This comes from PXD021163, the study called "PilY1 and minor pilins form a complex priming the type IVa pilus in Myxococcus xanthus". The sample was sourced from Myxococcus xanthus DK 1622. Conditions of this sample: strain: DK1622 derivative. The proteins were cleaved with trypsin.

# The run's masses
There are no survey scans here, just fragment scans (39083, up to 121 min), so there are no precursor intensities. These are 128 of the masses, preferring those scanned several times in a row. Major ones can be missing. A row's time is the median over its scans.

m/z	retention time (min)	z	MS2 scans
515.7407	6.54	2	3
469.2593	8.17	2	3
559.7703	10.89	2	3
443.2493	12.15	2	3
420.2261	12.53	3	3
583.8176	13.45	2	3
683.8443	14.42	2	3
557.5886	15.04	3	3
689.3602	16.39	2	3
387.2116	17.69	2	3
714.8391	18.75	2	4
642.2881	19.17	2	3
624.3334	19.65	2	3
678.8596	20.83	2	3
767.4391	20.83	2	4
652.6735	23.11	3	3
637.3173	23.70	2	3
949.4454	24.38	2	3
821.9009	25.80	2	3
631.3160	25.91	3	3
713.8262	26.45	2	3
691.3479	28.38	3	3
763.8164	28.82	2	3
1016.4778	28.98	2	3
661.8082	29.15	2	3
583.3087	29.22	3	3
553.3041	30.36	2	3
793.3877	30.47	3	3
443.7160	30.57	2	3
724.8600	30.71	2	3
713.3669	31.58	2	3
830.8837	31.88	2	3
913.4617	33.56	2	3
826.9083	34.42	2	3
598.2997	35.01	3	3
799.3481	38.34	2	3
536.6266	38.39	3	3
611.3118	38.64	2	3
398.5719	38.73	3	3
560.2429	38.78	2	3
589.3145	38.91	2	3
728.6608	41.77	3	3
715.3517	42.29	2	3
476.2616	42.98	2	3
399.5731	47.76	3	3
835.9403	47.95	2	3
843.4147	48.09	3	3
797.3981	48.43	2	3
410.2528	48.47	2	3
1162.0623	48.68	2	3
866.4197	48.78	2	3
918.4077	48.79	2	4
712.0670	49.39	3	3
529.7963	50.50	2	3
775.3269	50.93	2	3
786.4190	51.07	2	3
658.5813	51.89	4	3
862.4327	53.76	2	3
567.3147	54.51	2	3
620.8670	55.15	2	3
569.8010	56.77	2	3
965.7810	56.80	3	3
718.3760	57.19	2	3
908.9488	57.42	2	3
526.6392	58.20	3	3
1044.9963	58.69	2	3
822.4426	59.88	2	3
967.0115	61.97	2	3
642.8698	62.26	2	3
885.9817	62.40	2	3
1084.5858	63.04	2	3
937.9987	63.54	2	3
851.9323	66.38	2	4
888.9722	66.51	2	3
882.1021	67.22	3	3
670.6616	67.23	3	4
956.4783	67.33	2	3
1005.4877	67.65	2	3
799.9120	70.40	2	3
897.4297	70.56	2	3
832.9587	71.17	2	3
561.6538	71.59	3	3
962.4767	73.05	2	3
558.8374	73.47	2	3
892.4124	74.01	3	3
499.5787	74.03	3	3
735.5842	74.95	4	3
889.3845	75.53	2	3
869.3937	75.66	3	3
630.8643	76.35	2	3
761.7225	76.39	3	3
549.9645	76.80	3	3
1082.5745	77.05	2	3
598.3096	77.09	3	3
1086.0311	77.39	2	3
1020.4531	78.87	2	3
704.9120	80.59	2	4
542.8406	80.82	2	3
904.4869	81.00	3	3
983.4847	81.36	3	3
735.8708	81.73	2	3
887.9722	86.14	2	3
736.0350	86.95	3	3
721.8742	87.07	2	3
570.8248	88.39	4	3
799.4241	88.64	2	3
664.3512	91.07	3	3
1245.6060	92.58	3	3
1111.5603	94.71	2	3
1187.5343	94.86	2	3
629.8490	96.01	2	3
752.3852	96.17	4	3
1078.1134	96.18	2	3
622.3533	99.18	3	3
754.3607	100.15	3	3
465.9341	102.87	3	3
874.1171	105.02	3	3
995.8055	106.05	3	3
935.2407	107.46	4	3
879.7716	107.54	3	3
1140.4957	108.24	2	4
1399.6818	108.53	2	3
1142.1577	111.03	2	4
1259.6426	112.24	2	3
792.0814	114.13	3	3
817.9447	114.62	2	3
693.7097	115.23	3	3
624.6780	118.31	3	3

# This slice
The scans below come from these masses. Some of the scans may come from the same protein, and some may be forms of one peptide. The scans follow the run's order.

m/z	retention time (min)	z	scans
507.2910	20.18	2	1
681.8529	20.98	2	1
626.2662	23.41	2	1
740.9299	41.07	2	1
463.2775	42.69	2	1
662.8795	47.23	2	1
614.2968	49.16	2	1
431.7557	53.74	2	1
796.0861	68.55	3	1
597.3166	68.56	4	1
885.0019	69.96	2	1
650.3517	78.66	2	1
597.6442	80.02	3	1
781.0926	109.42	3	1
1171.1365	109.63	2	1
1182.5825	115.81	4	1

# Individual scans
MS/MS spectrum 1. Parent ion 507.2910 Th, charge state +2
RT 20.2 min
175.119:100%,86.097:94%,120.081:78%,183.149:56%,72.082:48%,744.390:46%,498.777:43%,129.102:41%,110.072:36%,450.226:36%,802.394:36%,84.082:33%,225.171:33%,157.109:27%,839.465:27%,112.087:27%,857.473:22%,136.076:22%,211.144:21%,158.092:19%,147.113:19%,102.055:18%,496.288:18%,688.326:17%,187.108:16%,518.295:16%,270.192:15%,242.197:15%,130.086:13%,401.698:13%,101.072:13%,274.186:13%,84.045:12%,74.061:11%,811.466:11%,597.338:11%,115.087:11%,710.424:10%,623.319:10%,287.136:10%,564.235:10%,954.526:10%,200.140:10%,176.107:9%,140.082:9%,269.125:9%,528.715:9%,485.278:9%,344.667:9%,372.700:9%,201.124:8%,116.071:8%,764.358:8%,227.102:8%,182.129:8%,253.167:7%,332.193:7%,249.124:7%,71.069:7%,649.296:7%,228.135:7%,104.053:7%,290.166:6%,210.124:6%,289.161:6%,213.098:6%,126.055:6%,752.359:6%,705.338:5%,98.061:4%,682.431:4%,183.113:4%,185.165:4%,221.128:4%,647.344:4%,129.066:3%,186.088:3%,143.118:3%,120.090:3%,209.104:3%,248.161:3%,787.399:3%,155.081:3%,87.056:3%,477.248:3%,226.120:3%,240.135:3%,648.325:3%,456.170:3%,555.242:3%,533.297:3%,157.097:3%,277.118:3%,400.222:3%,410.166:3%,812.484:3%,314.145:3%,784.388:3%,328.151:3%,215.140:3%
Putative peptide: RIPETLER
Confidence: 99%
Ions assigned: imm. T at 74.06, imm. E-H2O at 84.05, imm. L/I at 86.10, imm. E at 102.06, imm. R-NH3 at 112.09, y1-H2O at 157.11, y1-NH3 at 158.09, y1 at 175.12, b4-NH3^2+ at 240.14, a2 at 242.20, b2-NH3 at 253.17, b2 at 270.19, y2-NH3 at 287.14, b5-H2O^2+ at 290.17, int. PET at 328.15, y6^2+ at 372.70, y3-NH3 at 400.22, b4 at 496.29, precursor-NH3^2+ at 498.78, y4 at 518.30, b5 at 597.34, y5 at 647.34, a6 at 682.43, b6 at 710.42, y6 at 744.39, a7 at 811.47, b7 at 839.47, y7 at 857.47

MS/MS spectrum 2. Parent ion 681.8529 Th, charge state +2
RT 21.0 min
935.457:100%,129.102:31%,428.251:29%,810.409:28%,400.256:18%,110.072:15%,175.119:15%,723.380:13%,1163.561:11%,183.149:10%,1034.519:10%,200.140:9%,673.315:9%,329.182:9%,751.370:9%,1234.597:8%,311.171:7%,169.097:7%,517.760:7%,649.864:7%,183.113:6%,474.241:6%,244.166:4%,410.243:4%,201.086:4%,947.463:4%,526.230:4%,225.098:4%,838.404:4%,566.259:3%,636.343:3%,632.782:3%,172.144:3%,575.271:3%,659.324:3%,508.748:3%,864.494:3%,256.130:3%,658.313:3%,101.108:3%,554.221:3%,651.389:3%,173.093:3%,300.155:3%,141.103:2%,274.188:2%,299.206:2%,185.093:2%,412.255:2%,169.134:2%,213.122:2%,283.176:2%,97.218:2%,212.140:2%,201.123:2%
Putative peptide: KAEVPSPTTYNR
Confidence: 99%
Ions assigned: a1 at 101.11, a2 at 172.14, int. AE-CO at 173.09, y1 at 175.12, b2-NH3 at 183.11, int. PS at 185.09, b2 at 200.14, int. AE at 201.09, int. AEV at 300.16, b3-H2O at 311.17, b3 at 329.18, a4 at 400.26, b4-H2O at 410.24, b4 at 428.25, y9^2+ at 517.76, y6 at 751.37, y7 at 838.40, y8 at 935.46, y9 at 1034.52, y10 at 1163.56, y11 at 1234.60
Likely co-fragmented peptide: VDDSHSSAGFSVR, charge 2, m/z 682.32; its peaks: y2 at 274.19, b5 at 554.22, y6 at 636.34, y7 at 723.38, y8 at 810.41, y9 at 947.46

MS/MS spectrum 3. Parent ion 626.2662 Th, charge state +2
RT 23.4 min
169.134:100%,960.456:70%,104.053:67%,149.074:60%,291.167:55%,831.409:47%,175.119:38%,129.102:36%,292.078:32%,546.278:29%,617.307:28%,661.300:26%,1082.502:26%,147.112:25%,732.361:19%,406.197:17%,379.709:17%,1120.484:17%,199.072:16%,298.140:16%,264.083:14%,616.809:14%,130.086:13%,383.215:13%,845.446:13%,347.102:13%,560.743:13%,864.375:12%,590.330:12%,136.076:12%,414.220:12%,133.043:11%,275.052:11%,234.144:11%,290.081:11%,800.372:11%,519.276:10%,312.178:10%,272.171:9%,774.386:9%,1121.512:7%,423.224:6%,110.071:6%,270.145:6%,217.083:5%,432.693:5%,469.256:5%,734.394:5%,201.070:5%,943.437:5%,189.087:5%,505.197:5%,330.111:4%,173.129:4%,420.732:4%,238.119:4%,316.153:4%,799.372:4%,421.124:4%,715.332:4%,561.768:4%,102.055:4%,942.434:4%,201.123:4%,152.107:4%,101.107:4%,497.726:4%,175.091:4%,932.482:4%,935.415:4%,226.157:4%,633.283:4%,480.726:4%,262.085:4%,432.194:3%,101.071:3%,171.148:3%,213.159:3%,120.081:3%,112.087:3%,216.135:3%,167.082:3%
Putative peptide: MC[+57.0215]EGLDYAHR
Confidence: 99%
Ions assigned: imm. E at 102.06, imm. M at 104.05, imm. H at 110.07, imm. R-NH3 at 112.09, imm. C(cam) at 133.04, imm. Y at 136.08, y1 at 175.12, a2 at 264.08, b2 at 292.08, y2 at 312.18, int. C[+57.0215]EG at 347.10, y3 at 383.22, b3 at 421.12, y8^2+ at 480.73, y4 at 546.28, y9^2+ at 560.74, y5 at 661.30, y6 at 774.39, y7 at 831.41, y8-H2O at 942.43, y8 at 960.46, y9 at 1120.48

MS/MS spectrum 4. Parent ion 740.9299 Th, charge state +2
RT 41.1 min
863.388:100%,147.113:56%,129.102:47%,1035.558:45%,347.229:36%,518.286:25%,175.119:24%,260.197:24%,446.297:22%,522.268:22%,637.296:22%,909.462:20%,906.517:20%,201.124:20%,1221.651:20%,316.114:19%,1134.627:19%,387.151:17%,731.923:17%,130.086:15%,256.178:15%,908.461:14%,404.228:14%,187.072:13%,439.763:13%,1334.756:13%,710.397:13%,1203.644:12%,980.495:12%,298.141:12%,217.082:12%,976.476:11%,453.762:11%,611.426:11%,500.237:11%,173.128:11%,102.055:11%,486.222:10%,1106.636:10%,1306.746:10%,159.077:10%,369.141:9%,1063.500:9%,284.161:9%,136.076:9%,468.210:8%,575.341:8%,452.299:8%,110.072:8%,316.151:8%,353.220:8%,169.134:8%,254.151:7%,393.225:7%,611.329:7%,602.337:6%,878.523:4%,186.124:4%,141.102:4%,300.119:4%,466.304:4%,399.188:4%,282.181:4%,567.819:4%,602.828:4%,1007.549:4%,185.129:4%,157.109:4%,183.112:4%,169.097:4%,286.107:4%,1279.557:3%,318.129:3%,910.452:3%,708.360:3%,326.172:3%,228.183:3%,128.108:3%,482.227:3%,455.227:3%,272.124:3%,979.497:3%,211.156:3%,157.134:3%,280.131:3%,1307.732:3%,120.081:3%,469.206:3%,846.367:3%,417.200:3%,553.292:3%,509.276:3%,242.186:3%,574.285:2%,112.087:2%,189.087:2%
Putative peptide: RVPVSGGGPVEVSLK
Confidence: 99%
Ions assigned: imm. E at 102.06, imm. R-NH3 at 112.09, y1-H2O at 129.10, y1-NH3 at 130.09, y1 at 147.11, a2 at 228.18, y2-H2O at 242.19, int. GPV at 254.15, b2 at 256.18, y2 at 260.20, int. PVS at 284.16, int. PVE at 326.17, y3 at 347.23, b9^2+ at 404.23, y4 at 446.30, b4 at 452.30, b10^2+ at 453.76, int. PVSGGG at 455.23, b11-H2O^2+ at 509.28, b11^2+ at 518.29, b12^2+ at 567.82, y5 at 575.34, b13^2+ at 611.33, b8 at 710.40, precursor-H2O^2+ at 731.92, a10 at 878.52, b10 at 906.52, b11 at 1035.56, a12 at 1106.64, b12 at 1134.63, b13-H2O at 1203.64, b13 at 1221.65, y14-H2O at 1306.75, y14-NH3 at 1307.73, b14 at 1334.76
Likely co-fragmented peptide: VTDTSIPEDEAFR, charge 2, m/z 740.35; its peaks: y1 at 175.12, b2 at 201.12, b3 at 316.15, y3 at 393.23, b4 at 417.20, y4 at 522.27, y5 at 637.30, y7 at 863.39, y8 at 976.48, y9 at 1063.50

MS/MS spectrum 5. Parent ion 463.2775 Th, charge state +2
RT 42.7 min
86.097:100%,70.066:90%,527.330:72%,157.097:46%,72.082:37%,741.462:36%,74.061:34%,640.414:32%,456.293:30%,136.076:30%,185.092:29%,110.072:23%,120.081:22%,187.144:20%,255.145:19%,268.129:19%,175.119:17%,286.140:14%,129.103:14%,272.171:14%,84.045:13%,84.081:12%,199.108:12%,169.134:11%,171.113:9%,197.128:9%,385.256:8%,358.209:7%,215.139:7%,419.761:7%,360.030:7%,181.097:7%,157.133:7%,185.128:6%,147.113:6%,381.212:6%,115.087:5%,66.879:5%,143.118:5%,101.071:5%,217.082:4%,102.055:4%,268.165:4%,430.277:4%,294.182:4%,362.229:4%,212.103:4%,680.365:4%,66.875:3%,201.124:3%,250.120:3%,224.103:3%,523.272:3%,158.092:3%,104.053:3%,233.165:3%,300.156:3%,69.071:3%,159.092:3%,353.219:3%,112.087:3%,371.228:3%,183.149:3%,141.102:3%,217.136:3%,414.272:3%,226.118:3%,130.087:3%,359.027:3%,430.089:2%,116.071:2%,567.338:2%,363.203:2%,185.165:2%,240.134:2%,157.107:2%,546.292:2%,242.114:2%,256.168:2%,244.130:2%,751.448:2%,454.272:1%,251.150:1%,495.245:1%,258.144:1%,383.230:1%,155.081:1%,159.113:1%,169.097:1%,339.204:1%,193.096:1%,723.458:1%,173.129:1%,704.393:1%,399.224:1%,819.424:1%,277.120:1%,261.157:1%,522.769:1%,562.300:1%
Putative peptide: SPTLAALPR
Confidence: 99%
Ions assigned: imm. P at 70.07, imm. T at 74.06, imm. L/I at 86.10, imm. R-NH3 at 112.09, a2 at 157.10, y1-H2O at 157.11, int. LA-CO at 157.13, y1-NH3 at 158.09, y1 at 175.12, int. PT-H2O at 181.10, b2 at 185.09, int. LA at 185.13, int. TL-CO at 187.14, int. TL-H2O at 197.13, int. PT at 199.11, int. TL at 215.14, y2-NH3 at 255.15, int. LAA at 256.17, a3 at 258.14, b3-H2O at 268.13, y2 at 272.17, b3 at 286.14, int. AALP at 353.22, y7-H2O^2+ at 362.23, a4 at 371.23, b4-H2O at 381.21, int. PTLA at 383.23, y3 at 385.26, b4 at 399.22, y8^2+ at 419.76, precursor-H2O^2+ at 454.27, y4 at 456.29, y5 at 527.33, y6 at 640.41, y7-H2O at 723.46, y7 at 741.46
Likely co-fragmented peptide: IGWGHQASVGYLPQDHHGVVR, charge 5, m/z 463.44; its peaks: b2 at 171.11, y4 at 430.28, y5 at 567.34, y6 at 704.39, y7 at 819.42

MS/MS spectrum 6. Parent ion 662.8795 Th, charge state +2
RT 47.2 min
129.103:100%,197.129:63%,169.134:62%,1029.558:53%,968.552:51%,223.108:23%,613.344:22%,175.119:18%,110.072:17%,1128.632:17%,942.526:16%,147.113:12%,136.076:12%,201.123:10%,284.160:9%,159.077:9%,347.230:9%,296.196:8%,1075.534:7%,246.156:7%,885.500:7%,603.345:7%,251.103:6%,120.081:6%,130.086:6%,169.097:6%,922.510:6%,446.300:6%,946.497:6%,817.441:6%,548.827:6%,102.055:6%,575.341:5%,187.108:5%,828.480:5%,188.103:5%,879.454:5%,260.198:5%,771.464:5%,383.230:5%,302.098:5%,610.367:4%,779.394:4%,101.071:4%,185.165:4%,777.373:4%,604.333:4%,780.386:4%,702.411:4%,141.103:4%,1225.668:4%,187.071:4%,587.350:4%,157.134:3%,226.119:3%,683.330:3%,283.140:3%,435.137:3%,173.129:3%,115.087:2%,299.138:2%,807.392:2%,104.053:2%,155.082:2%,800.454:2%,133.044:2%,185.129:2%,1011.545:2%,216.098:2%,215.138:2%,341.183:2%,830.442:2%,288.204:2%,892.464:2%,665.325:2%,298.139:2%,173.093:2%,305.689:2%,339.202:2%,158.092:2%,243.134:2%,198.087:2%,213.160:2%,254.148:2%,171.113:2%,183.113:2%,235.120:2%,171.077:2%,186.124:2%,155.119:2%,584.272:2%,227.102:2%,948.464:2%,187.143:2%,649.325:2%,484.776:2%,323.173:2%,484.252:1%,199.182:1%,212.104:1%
Against scan 4, this peptide measures about 156.10 Da lighter. Recurring here: scan 4's y1, y2, y3, y4 and y5. Moved by the same mass: that scan's b4 to 296.20 (b3 here), b11 to 879.45 (b10 here).
Putative peptide: VPVSGGGPVEVSLK
Confidence: 99%
Ions assigned: imm. E at 102.06, y1-H2O at 129.10, y1-NH3 at 130.09, y1 at 147.11, int. GP at 155.08, int. VS-H2O at 169.10, a2 at 169.13, int. SL-CO at 173.13, int. SL-H2O at 183.11, int. VS at 187.11, b2 at 197.13, int. SL at 201.12, int. GGP at 212.10, int. GPV at 254.15, y2 at 260.20, int. PVS at 284.16, b3 at 296.20, int. PVSG at 341.18, y3 at 347.23, b4 at 383.23, y4 at 446.30, y5 at 575.34, y13-H2O^2+ at 604.33, y13^2+ at 613.34, y7 at 771.46, y8 at 828.48, b10 at 879.45, y9 at 885.50, y10 at 942.53, y11-H2O at 1011.55, y11 at 1029.56, y12 at 1128.63, y13 at 1225.67

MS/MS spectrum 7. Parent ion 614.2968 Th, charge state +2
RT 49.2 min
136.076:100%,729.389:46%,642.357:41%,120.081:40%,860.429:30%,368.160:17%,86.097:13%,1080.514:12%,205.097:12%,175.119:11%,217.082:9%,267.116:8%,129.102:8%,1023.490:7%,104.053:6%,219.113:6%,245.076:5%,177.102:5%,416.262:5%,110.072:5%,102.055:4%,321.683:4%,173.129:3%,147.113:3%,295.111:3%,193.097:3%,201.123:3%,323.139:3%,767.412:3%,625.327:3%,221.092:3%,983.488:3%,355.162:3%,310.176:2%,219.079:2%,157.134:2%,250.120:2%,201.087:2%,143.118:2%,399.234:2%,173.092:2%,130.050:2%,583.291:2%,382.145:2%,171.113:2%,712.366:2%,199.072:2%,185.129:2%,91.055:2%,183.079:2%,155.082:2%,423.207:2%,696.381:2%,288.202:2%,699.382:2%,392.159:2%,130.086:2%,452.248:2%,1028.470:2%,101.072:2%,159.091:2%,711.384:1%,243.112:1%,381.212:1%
Putative peptide: FGYMSPEQIR
Confidence: 99%
Ions assigned: imm. L/I at 86.10, imm. Q at 101.07, imm. E at 102.06, imm. M at 104.05, imm. F at 120.08, imm. Y at 136.08, y1 at 175.12, a2 at 177.10, int. GY-CO at 193.10, b2 at 205.10, int. MS at 219.08, int. GY at 221.09, int. YM-CO at 267.12, y2 at 288.20, int. YM at 295.11, y5^2+ at 321.68, int. PEQ at 355.16, b3 at 368.16, int. YMS at 382.15, y3-NH3 at 399.23, y3 at 416.26, y5-NH3 at 625.33, y5 at 642.36, y6-H2O at 711.38, y6-NH3 at 712.37, y6 at 729.39, y7 at 860.43, y8 at 1023.49, y9 at 1080.51

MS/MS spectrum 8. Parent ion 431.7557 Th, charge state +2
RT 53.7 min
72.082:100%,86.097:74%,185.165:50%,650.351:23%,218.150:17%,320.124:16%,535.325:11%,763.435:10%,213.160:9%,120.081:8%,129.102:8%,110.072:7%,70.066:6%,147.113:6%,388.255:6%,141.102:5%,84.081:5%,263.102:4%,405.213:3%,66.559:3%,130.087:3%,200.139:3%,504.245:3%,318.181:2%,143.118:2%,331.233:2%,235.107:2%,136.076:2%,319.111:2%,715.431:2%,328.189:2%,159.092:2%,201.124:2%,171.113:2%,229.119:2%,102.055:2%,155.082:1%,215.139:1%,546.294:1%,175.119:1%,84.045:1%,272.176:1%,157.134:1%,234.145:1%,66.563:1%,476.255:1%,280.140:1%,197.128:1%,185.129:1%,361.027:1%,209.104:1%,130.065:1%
Putative peptide: VIDFGLAK
Confidence: 40%
Could also be: VIDFGIAK [40%]; VLDFGIAK [15%]
Ions assigned (best match): imm. V at 72.08, imm. K-NH3 at 84.08, imm. L/I at 86.10, imm. F at 120.08, y1-H2O at 129.10, y1-NH3 at 130.09, int. GL-CO at 143.12, y1 at 147.11, int. LA-CO at 157.13, int. GL at 171.11, int. LA at 185.13, a2 at 185.17, y2-H2O at 200.14, y2-NH3 at 201.12, b2 at 213.16, y2 at 218.15, int. ID at 229.12, int. DF-CO at 235.11, int. DF at 263.10, int. FGL at 318.18, int. DFG at 320.12, b3 at 328.19, y3 at 331.23, y4 at 388.26, y5 at 535.33, y6 at 650.35, y7 at 763.44

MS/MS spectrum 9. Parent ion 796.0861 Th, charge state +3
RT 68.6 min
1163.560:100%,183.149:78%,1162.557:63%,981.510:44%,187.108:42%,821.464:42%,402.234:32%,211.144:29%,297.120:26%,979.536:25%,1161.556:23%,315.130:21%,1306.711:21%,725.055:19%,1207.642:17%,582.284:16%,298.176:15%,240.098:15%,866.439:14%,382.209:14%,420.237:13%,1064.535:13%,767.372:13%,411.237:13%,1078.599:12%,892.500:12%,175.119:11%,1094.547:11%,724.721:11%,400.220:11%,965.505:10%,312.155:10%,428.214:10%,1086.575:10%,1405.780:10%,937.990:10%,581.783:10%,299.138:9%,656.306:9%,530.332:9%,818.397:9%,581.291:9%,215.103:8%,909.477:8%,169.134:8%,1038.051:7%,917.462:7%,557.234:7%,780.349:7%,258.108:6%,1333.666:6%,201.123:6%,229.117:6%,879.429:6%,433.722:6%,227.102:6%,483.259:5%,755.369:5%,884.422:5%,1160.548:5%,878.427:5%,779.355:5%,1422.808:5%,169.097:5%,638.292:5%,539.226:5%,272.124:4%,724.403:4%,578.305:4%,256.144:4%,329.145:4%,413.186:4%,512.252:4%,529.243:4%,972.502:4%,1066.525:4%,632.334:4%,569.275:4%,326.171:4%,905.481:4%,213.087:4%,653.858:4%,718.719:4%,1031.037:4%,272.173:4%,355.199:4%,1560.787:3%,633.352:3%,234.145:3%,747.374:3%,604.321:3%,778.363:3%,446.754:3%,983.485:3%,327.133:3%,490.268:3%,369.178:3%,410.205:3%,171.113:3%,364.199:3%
Putative peptide: DVPISGPEWVVEVSAPGHKPASK
Confidence: 99%
Ions assigned: a2 at 187.11, b2 at 215.10, y2 at 234.15, int. PIS at 298.18, b3 at 312.16, int. PISG at 355.20, y4 at 402.23, y8^2+ at 411.24, int. PGHK at 420.24, y9^2+ at 446.75, y10^2+ at 490.27, int. PEWV at 512.25, y5 at 530.33, int. PISGPE at 581.29, y12^2+ at 604.32, y13^2+ at 653.86, y7 at 724.40, y21^3+ at 724.72, y21^3+ iso1 at 725.06, y8 at 821.46, y9 at 892.50, y17^2+ at 909.48, y18^2+ at 937.99, y19-H2O^2+ at 972.50, y10 at 979.54, y19^2+ at 981.51, y20^2+ at 1038.05, y11 at 1078.60, y21^2+ at 1086.58, y12 at 1207.64, y13 at 1306.71, y14 at 1405.78
Likely co-fragmented peptide: GVDGVVFVADSQIER, charge 2, m/z 795.91; its peaks: y1 at 175.12, b3 at 272.12, b4 at 329.15, b5 at 428.21, y5 at 632.33, y7 at 818.40, y8 at 917.46, y9 at 1064.54

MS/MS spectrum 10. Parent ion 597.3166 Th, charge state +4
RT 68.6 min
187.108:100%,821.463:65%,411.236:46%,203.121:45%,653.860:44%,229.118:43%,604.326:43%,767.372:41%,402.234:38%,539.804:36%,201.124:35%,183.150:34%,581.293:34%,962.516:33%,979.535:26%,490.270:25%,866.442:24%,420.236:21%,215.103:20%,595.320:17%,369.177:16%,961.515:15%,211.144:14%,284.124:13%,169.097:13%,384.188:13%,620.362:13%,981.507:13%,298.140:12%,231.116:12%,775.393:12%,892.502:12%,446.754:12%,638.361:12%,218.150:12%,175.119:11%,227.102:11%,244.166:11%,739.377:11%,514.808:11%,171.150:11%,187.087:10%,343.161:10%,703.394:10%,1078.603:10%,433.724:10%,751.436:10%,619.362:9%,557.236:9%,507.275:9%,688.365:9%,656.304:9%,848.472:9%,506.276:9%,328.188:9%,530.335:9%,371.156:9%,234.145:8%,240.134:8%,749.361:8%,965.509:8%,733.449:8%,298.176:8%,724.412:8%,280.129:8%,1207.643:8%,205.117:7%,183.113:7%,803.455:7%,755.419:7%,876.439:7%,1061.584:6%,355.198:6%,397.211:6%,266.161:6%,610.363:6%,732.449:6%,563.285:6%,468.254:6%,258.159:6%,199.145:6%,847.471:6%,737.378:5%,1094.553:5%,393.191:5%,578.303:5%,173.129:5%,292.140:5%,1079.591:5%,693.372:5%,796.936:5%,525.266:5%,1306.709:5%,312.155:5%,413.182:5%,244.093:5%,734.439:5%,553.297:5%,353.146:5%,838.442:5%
The same neutral mass as scan 9, in a different charge state and at about the same time. The peaks in common include scan 9's y10, y10^2+, y11, y12, y12^2+, y13, y13^2+ and y19^2+.
Putative peptide: DVPISGPEWVVEVSAPGHKPASK
Confidence: 99%
Ions assigned: int. AP at 169.10, int. VV-CO at 171.15, int. IS-CO at 173.13, int. IS-H2O at 183.11, int. PI-CO at 183.15, a2 at 187.11, int. VV at 199.15, int. IS at 201.12, int. PI at 211.14, b2 at 215.10, int. PE at 227.10, int. VE at 229.12, y2 at 234.15, int. HK at 266.16, int. GPE at 284.12, int. PGH at 292.14, int. PIS at 298.18, b3 at 312.16, int. VVE at 328.19, int. PISG at 355.20, int. SGPE at 371.16, y4 at 402.23, y8^2+ at 411.24, int. PEW at 413.18, int. PGHK at 420.24, y9^2+ at 446.75, y10^2+ at 490.27, y5 at 530.34, y11^2+ at 539.80, int. PISGPE at 581.29, y12-H2O^2+ at 595.32, y12^2+ at 604.33, y13^2+ at 653.86, y14^2+ at 703.39, y7 at 724.41, y8-H2O at 803.46, y8 at 821.46, y9 at 892.50, y10-H2O at 961.52, y10 at 979.54, y19^2+ at 981.51, y11-NH3 at 1061.58, y11 at 1078.60, y12 at 1207.64, y13 at 1306.71
Likely co-fragmented peptide: MVNDLLLMSR, charge 2, m/z 596.32; its peaks: y1 at 175.12, b2 at 231.12, y3 at 393.19, y4 at 506.28, y5 at 619.36, y6 at 732.45, y7 at 847.47

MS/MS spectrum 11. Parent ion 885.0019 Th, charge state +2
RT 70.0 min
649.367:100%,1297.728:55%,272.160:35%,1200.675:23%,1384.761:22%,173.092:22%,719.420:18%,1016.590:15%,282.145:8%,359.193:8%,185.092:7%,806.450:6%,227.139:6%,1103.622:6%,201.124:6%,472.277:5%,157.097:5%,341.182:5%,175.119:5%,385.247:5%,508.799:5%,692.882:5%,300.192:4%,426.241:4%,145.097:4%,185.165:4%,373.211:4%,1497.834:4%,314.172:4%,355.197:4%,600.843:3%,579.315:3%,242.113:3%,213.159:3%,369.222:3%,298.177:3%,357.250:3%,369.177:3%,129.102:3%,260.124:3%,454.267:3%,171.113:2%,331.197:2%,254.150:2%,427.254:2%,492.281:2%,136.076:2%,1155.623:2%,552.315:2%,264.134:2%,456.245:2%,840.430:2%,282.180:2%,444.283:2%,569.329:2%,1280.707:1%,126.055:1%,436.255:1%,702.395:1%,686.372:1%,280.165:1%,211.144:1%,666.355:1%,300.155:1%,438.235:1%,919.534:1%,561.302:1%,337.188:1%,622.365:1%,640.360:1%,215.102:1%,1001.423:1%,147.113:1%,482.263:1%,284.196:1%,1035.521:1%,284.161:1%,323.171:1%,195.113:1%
Putative peptide: TAVISPPSPLSPPVGPPR
Confidence: 99%
Ions assigned: int. VG-CO at 129.10, a2 at 145.10, int. VG at 157.10, int. AV at 171.11, b2 at 173.09, y1 at 175.12, int. SP at 185.09, int. VI-CO at 185.17, int. PP at 195.11, int. IS at 201.12, int. PL at 211.14, int. VI at 213.16, b3-H2O at 254.15, int. SPP-H2O at 264.13, b3 at 272.16, int. ISP-H2O at 280.17, int. SPP at 282.15, int. VIS-H2O at 282.18, int. AVI at 284.20, int. ISP at 298.18, int. VIS at 300.19, a4 at 357.25, int. SPPS at 369.18, y3 at 369.22, b4 at 385.25, y4 at 426.24, a5 at 444.28, b5-H2O at 454.27, b5 at 472.28, int. PSPLS at 482.26, int. PPSPL at 492.28, y10^2+ at 508.80, y11^2+ at 552.32, b6 at 569.33, int. PPSPLS at 579.32, y12^2+ at 600.84, y6 at 622.37, y13-H2O^2+ at 640.36, y13^2+ at 649.37, y14^2+ at 692.88, y7-NH3 at 702.40, y7 at 719.42, y8 at 806.45, y9 at 919.53, y10 at 1016.59, y11 at 1103.62, y12 at 1200.68, y13-NH3 at 1280.71, y13 at 1297.73, y14 at 1384.76, b16 at 1497.83

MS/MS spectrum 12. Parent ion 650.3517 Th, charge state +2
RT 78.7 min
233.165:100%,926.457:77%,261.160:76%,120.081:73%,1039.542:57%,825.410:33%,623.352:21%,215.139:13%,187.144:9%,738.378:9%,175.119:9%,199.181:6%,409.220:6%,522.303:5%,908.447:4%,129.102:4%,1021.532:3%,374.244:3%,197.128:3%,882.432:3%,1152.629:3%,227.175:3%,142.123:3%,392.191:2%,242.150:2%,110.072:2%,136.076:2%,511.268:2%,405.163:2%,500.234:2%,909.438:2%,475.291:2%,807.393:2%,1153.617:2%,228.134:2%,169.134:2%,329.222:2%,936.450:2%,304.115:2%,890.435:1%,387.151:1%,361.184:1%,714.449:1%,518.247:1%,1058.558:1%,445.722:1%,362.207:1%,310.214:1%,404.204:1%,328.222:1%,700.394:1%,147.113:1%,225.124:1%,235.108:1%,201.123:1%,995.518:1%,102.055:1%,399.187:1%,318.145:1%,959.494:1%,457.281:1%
Putative peptide: FLITSDTIFSR
Confidence: 99%
Ions assigned: imm. F at 120.08, y1 at 175.12, int. IT-CO at 187.14, int. IT-H2O at 197.13, int. LI-CO at 199.18, int. IT at 215.14, int. LI at 227.18, a2 at 233.17, int. FS at 235.11, b2 at 261.16, int. TSD at 304.12, int. LIT-H2O at 310.21, int. LIT at 328.22, y6-NH3^2+ at 361.18, int. TIF at 362.21, b3 at 374.24, y3-NH3 at 392.19, y7-H2O^2+ at 404.20, int. TSDT at 405.16, y3 at 409.22, b4-H2O at 457.28, b4 at 475.29, y9-H2O^2+ at 511.27, y4 at 522.30, y5 at 623.35, y6 at 738.38, y7-H2O at 807.39, y7 at 825.41, y8-H2O at 908.45, y8-NH3 at 909.44, y8 at 926.46, y9-H2O at 1021.53, y9 at 1039.54, y10 at 1152.63

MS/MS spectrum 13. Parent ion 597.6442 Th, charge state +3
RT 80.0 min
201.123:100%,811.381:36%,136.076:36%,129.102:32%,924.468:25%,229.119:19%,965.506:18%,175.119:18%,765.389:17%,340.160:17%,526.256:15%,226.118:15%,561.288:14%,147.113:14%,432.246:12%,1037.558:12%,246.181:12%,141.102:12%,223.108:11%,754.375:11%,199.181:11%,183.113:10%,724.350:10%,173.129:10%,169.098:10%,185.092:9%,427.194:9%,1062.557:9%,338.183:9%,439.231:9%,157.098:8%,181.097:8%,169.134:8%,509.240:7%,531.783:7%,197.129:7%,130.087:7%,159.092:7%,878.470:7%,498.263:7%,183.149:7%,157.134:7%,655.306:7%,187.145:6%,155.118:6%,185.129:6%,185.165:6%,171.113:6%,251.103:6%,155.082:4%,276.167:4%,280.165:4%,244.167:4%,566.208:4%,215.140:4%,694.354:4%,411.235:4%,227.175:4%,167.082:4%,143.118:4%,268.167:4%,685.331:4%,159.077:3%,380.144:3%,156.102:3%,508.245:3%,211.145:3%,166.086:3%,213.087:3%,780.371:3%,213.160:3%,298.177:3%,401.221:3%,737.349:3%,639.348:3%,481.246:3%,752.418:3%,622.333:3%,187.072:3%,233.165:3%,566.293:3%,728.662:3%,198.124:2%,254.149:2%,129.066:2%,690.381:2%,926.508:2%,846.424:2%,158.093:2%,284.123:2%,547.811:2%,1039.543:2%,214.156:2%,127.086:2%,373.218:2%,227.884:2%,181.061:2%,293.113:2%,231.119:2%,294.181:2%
Putative peptide: DISPQNVLISYEGEVK
Confidence: 98%
Ions assigned: y1-H2O at 129.10, y1-NH3 at 130.09, imm. Y at 136.08, y1 at 147.11, a2 at 201.12, b2 at 229.12, y2 at 246.18, int. ISP-H2O at 280.17, int. ISP at 298.18, int. PQN at 340.16, int. SYE at 380.14, int. SPQN at 427.19, y4 at 432.25, int. PQNV at 439.23, y5 at 561.29, b6 at 655.31, y6 at 724.35, b7-NH3 at 737.35, b7 at 754.38, y7 at 811.38, y8 at 924.47, y9 at 1037.56

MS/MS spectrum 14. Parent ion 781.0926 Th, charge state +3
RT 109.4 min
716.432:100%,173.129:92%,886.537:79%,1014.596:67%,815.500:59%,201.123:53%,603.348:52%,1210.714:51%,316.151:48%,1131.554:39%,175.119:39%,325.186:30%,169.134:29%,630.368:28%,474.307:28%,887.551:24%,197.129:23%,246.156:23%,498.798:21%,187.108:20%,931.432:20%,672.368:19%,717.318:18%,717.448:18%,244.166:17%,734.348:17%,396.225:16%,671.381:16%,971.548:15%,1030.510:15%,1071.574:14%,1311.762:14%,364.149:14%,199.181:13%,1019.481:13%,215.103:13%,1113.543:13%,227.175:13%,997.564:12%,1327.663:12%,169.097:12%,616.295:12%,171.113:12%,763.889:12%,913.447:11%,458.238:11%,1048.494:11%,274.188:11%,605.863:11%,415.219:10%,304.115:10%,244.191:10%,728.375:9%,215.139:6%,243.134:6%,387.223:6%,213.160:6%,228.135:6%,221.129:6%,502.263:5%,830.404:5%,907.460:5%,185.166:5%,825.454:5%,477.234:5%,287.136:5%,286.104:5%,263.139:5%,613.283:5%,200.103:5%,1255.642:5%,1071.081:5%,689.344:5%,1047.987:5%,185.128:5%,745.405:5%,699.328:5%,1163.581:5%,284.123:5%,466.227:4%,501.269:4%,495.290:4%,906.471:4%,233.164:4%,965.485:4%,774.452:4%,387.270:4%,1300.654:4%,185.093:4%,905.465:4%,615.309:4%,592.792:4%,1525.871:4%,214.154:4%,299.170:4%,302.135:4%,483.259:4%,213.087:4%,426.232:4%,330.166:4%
Putative peptide: TVDVSEGKDVTPVQAVLESLVR
Confidence: 99%
Ions assigned: int. VS-H2O at 169.10, int. PV-CO at 169.13, int. AV at 171.11, a2 at 173.13, y1 at 175.12, int. VL-CO at 185.17, int. VS at 187.11, int. PV at 197.13, int. QA at 200.10, b2 at 201.12, int. VL at 213.16, int. VD at 215.10, int. LE-CO at 215.14, int. VQ at 228.14, int. LE at 243.13, y2 at 274.19, int. DVS-H2O at 284.12, int. VQA at 299.17, int. DVS at 302.14, b3 at 316.15, int. PVQ at 325.19, int. LES at 330.17, a4 at 387.22, y3 at 387.27, int. PVQA at 396.23, b4 at 415.22, int. TPVQ at 426.23, b9^2+ at 466.23, y4 at 474.31, int. PVQAV at 495.29, y9-H2O^2+ at 498.80, y5 at 603.35, y11^2+ at 605.86, b6-H2O at 613.28, y6 at 716.43, b14^2+ at 728.38, b15^2+ at 763.89, y7 at 815.50, y8 at 886.54, b9 at 931.43, y9-NH3 at 997.56, y9 at 1014.60, b10 at 1030.51, y20^2+ at 1071.08, b11-H2O at 1113.54, b11 at 1131.55, y11 at 1210.71, y12 at 1311.76, b13 at 1327.66, y14 at 1525.87

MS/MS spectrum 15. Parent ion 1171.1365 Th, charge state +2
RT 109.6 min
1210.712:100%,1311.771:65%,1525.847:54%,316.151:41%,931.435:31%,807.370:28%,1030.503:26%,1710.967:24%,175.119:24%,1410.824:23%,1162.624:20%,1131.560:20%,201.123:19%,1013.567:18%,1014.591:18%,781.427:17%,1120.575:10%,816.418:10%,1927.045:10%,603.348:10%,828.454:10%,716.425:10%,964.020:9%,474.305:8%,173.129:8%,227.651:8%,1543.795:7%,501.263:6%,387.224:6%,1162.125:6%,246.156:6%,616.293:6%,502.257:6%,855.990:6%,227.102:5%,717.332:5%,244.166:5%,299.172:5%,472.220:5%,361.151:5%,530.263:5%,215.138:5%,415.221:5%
The same neutral mass as scan 14, at another charge and at about the same time. Recurring here: scan 14's y1, y4, y5, y6, y9, y11, y12 and y14.
Putative peptide: TVDVSEGKDVTPVQAVLESLVR
Confidence: 99%
Ions assigned: a2 at 173.13, y1 at 175.12, b2 at 201.12, int. VQA at 299.17, b3 at 316.15, a4 at 387.22, b4 at 415.22, y4 at 474.31, b5 at 502.26, y5 at 603.35, y6 at 716.43, b8 at 816.42, y16^2+ at 855.99, b9 at 931.44, y18^2+ at 964.02, y19^2+ at 1013.57, y9 at 1014.59, b10 at 1030.50, b11 at 1131.56, precursor-H2O^2+ at 1162.13, precursor-NH3^2+ at 1162.62, y11 at 1210.71, y12 at 1311.77, y13 at 1410.82, y14 at 1525.85, y16 at 1710.97, y18 at 1927.05

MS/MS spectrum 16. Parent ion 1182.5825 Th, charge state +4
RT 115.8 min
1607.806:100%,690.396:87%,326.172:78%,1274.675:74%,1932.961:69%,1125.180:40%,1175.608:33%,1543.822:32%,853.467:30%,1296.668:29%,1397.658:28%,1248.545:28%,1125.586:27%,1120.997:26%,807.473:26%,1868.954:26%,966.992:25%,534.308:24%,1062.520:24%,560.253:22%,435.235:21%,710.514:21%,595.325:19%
Putative peptide: unknown

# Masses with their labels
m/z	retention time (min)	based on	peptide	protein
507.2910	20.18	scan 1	RIPETLER	Serine/threonine protein kinase (Q1D0I9)
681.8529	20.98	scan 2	KAEVPSPTTYNR	Serine/threonine protein kinase (Q1D0I9)
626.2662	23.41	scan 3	MC[+57.0215]EGLDYAHR	Serine/threonine protein kinase (Q1D0I9)
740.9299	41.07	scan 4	RVPVSGGGPVEVSLK	Serine/threonine protein kinase (Q1D0I9)
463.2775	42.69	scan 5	SPTLAALPR	Serine/threonine protein kinase (Q1D0I9)
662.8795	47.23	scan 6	VPVSGGGPVEVSLK	Serine/threonine protein kinase (Q1D0I9)
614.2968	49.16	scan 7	FGYMSPEQIR	Serine/threonine protein kinase (Q1D0I9)
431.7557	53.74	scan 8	VIDFGLAK (I or L uncertain)	Serine/threonine protein kinase (Q1D0I9) (or a close relative)
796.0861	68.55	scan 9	DVPISGPEWVVEVSAPGHKPASK	Serine/threonine protein kinase (Q1D0I9)
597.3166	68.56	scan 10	DVPISGPEWVVEVSAPGHKPASK	Serine/threonine protein kinase (Q1D0I9)
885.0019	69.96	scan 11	TAVISPPSPLSPPVGPPR	Serine/threonine protein kinase (Q1D0I9)
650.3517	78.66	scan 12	FLITSDTIFSR	Serine/threonine protein kinase (Q1D0I9)
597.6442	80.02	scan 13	DISPQNVLISYEGEVK	Serine/threonine protein kinase (Q1D0I9)
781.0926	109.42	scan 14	TVDVSEGKDVTPVQAVLESLVR	Serine/threonine protein kinase (Q1D0I9)
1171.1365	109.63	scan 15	TVDVSEGKDVTPVQAVLESLVR	Serine/threonine protein kinase (Q1D0I9)
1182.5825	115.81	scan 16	unassigned	-

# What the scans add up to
- Scans 1, 2, 3, 4, 5, 6, 7, 8, 9, 10, 11, 12, 13, 14 and 15: 13 peptides of Serine/threonine protein kinase (MXAN_5696, Q1D0I9). These scans cover residues 130-139, 154-177, 194-203, 244-263, 290-300, 384-392, 459-476, 666-687 and 721-758 of its 840 residues. 1 of the peptides could also come from a close relative.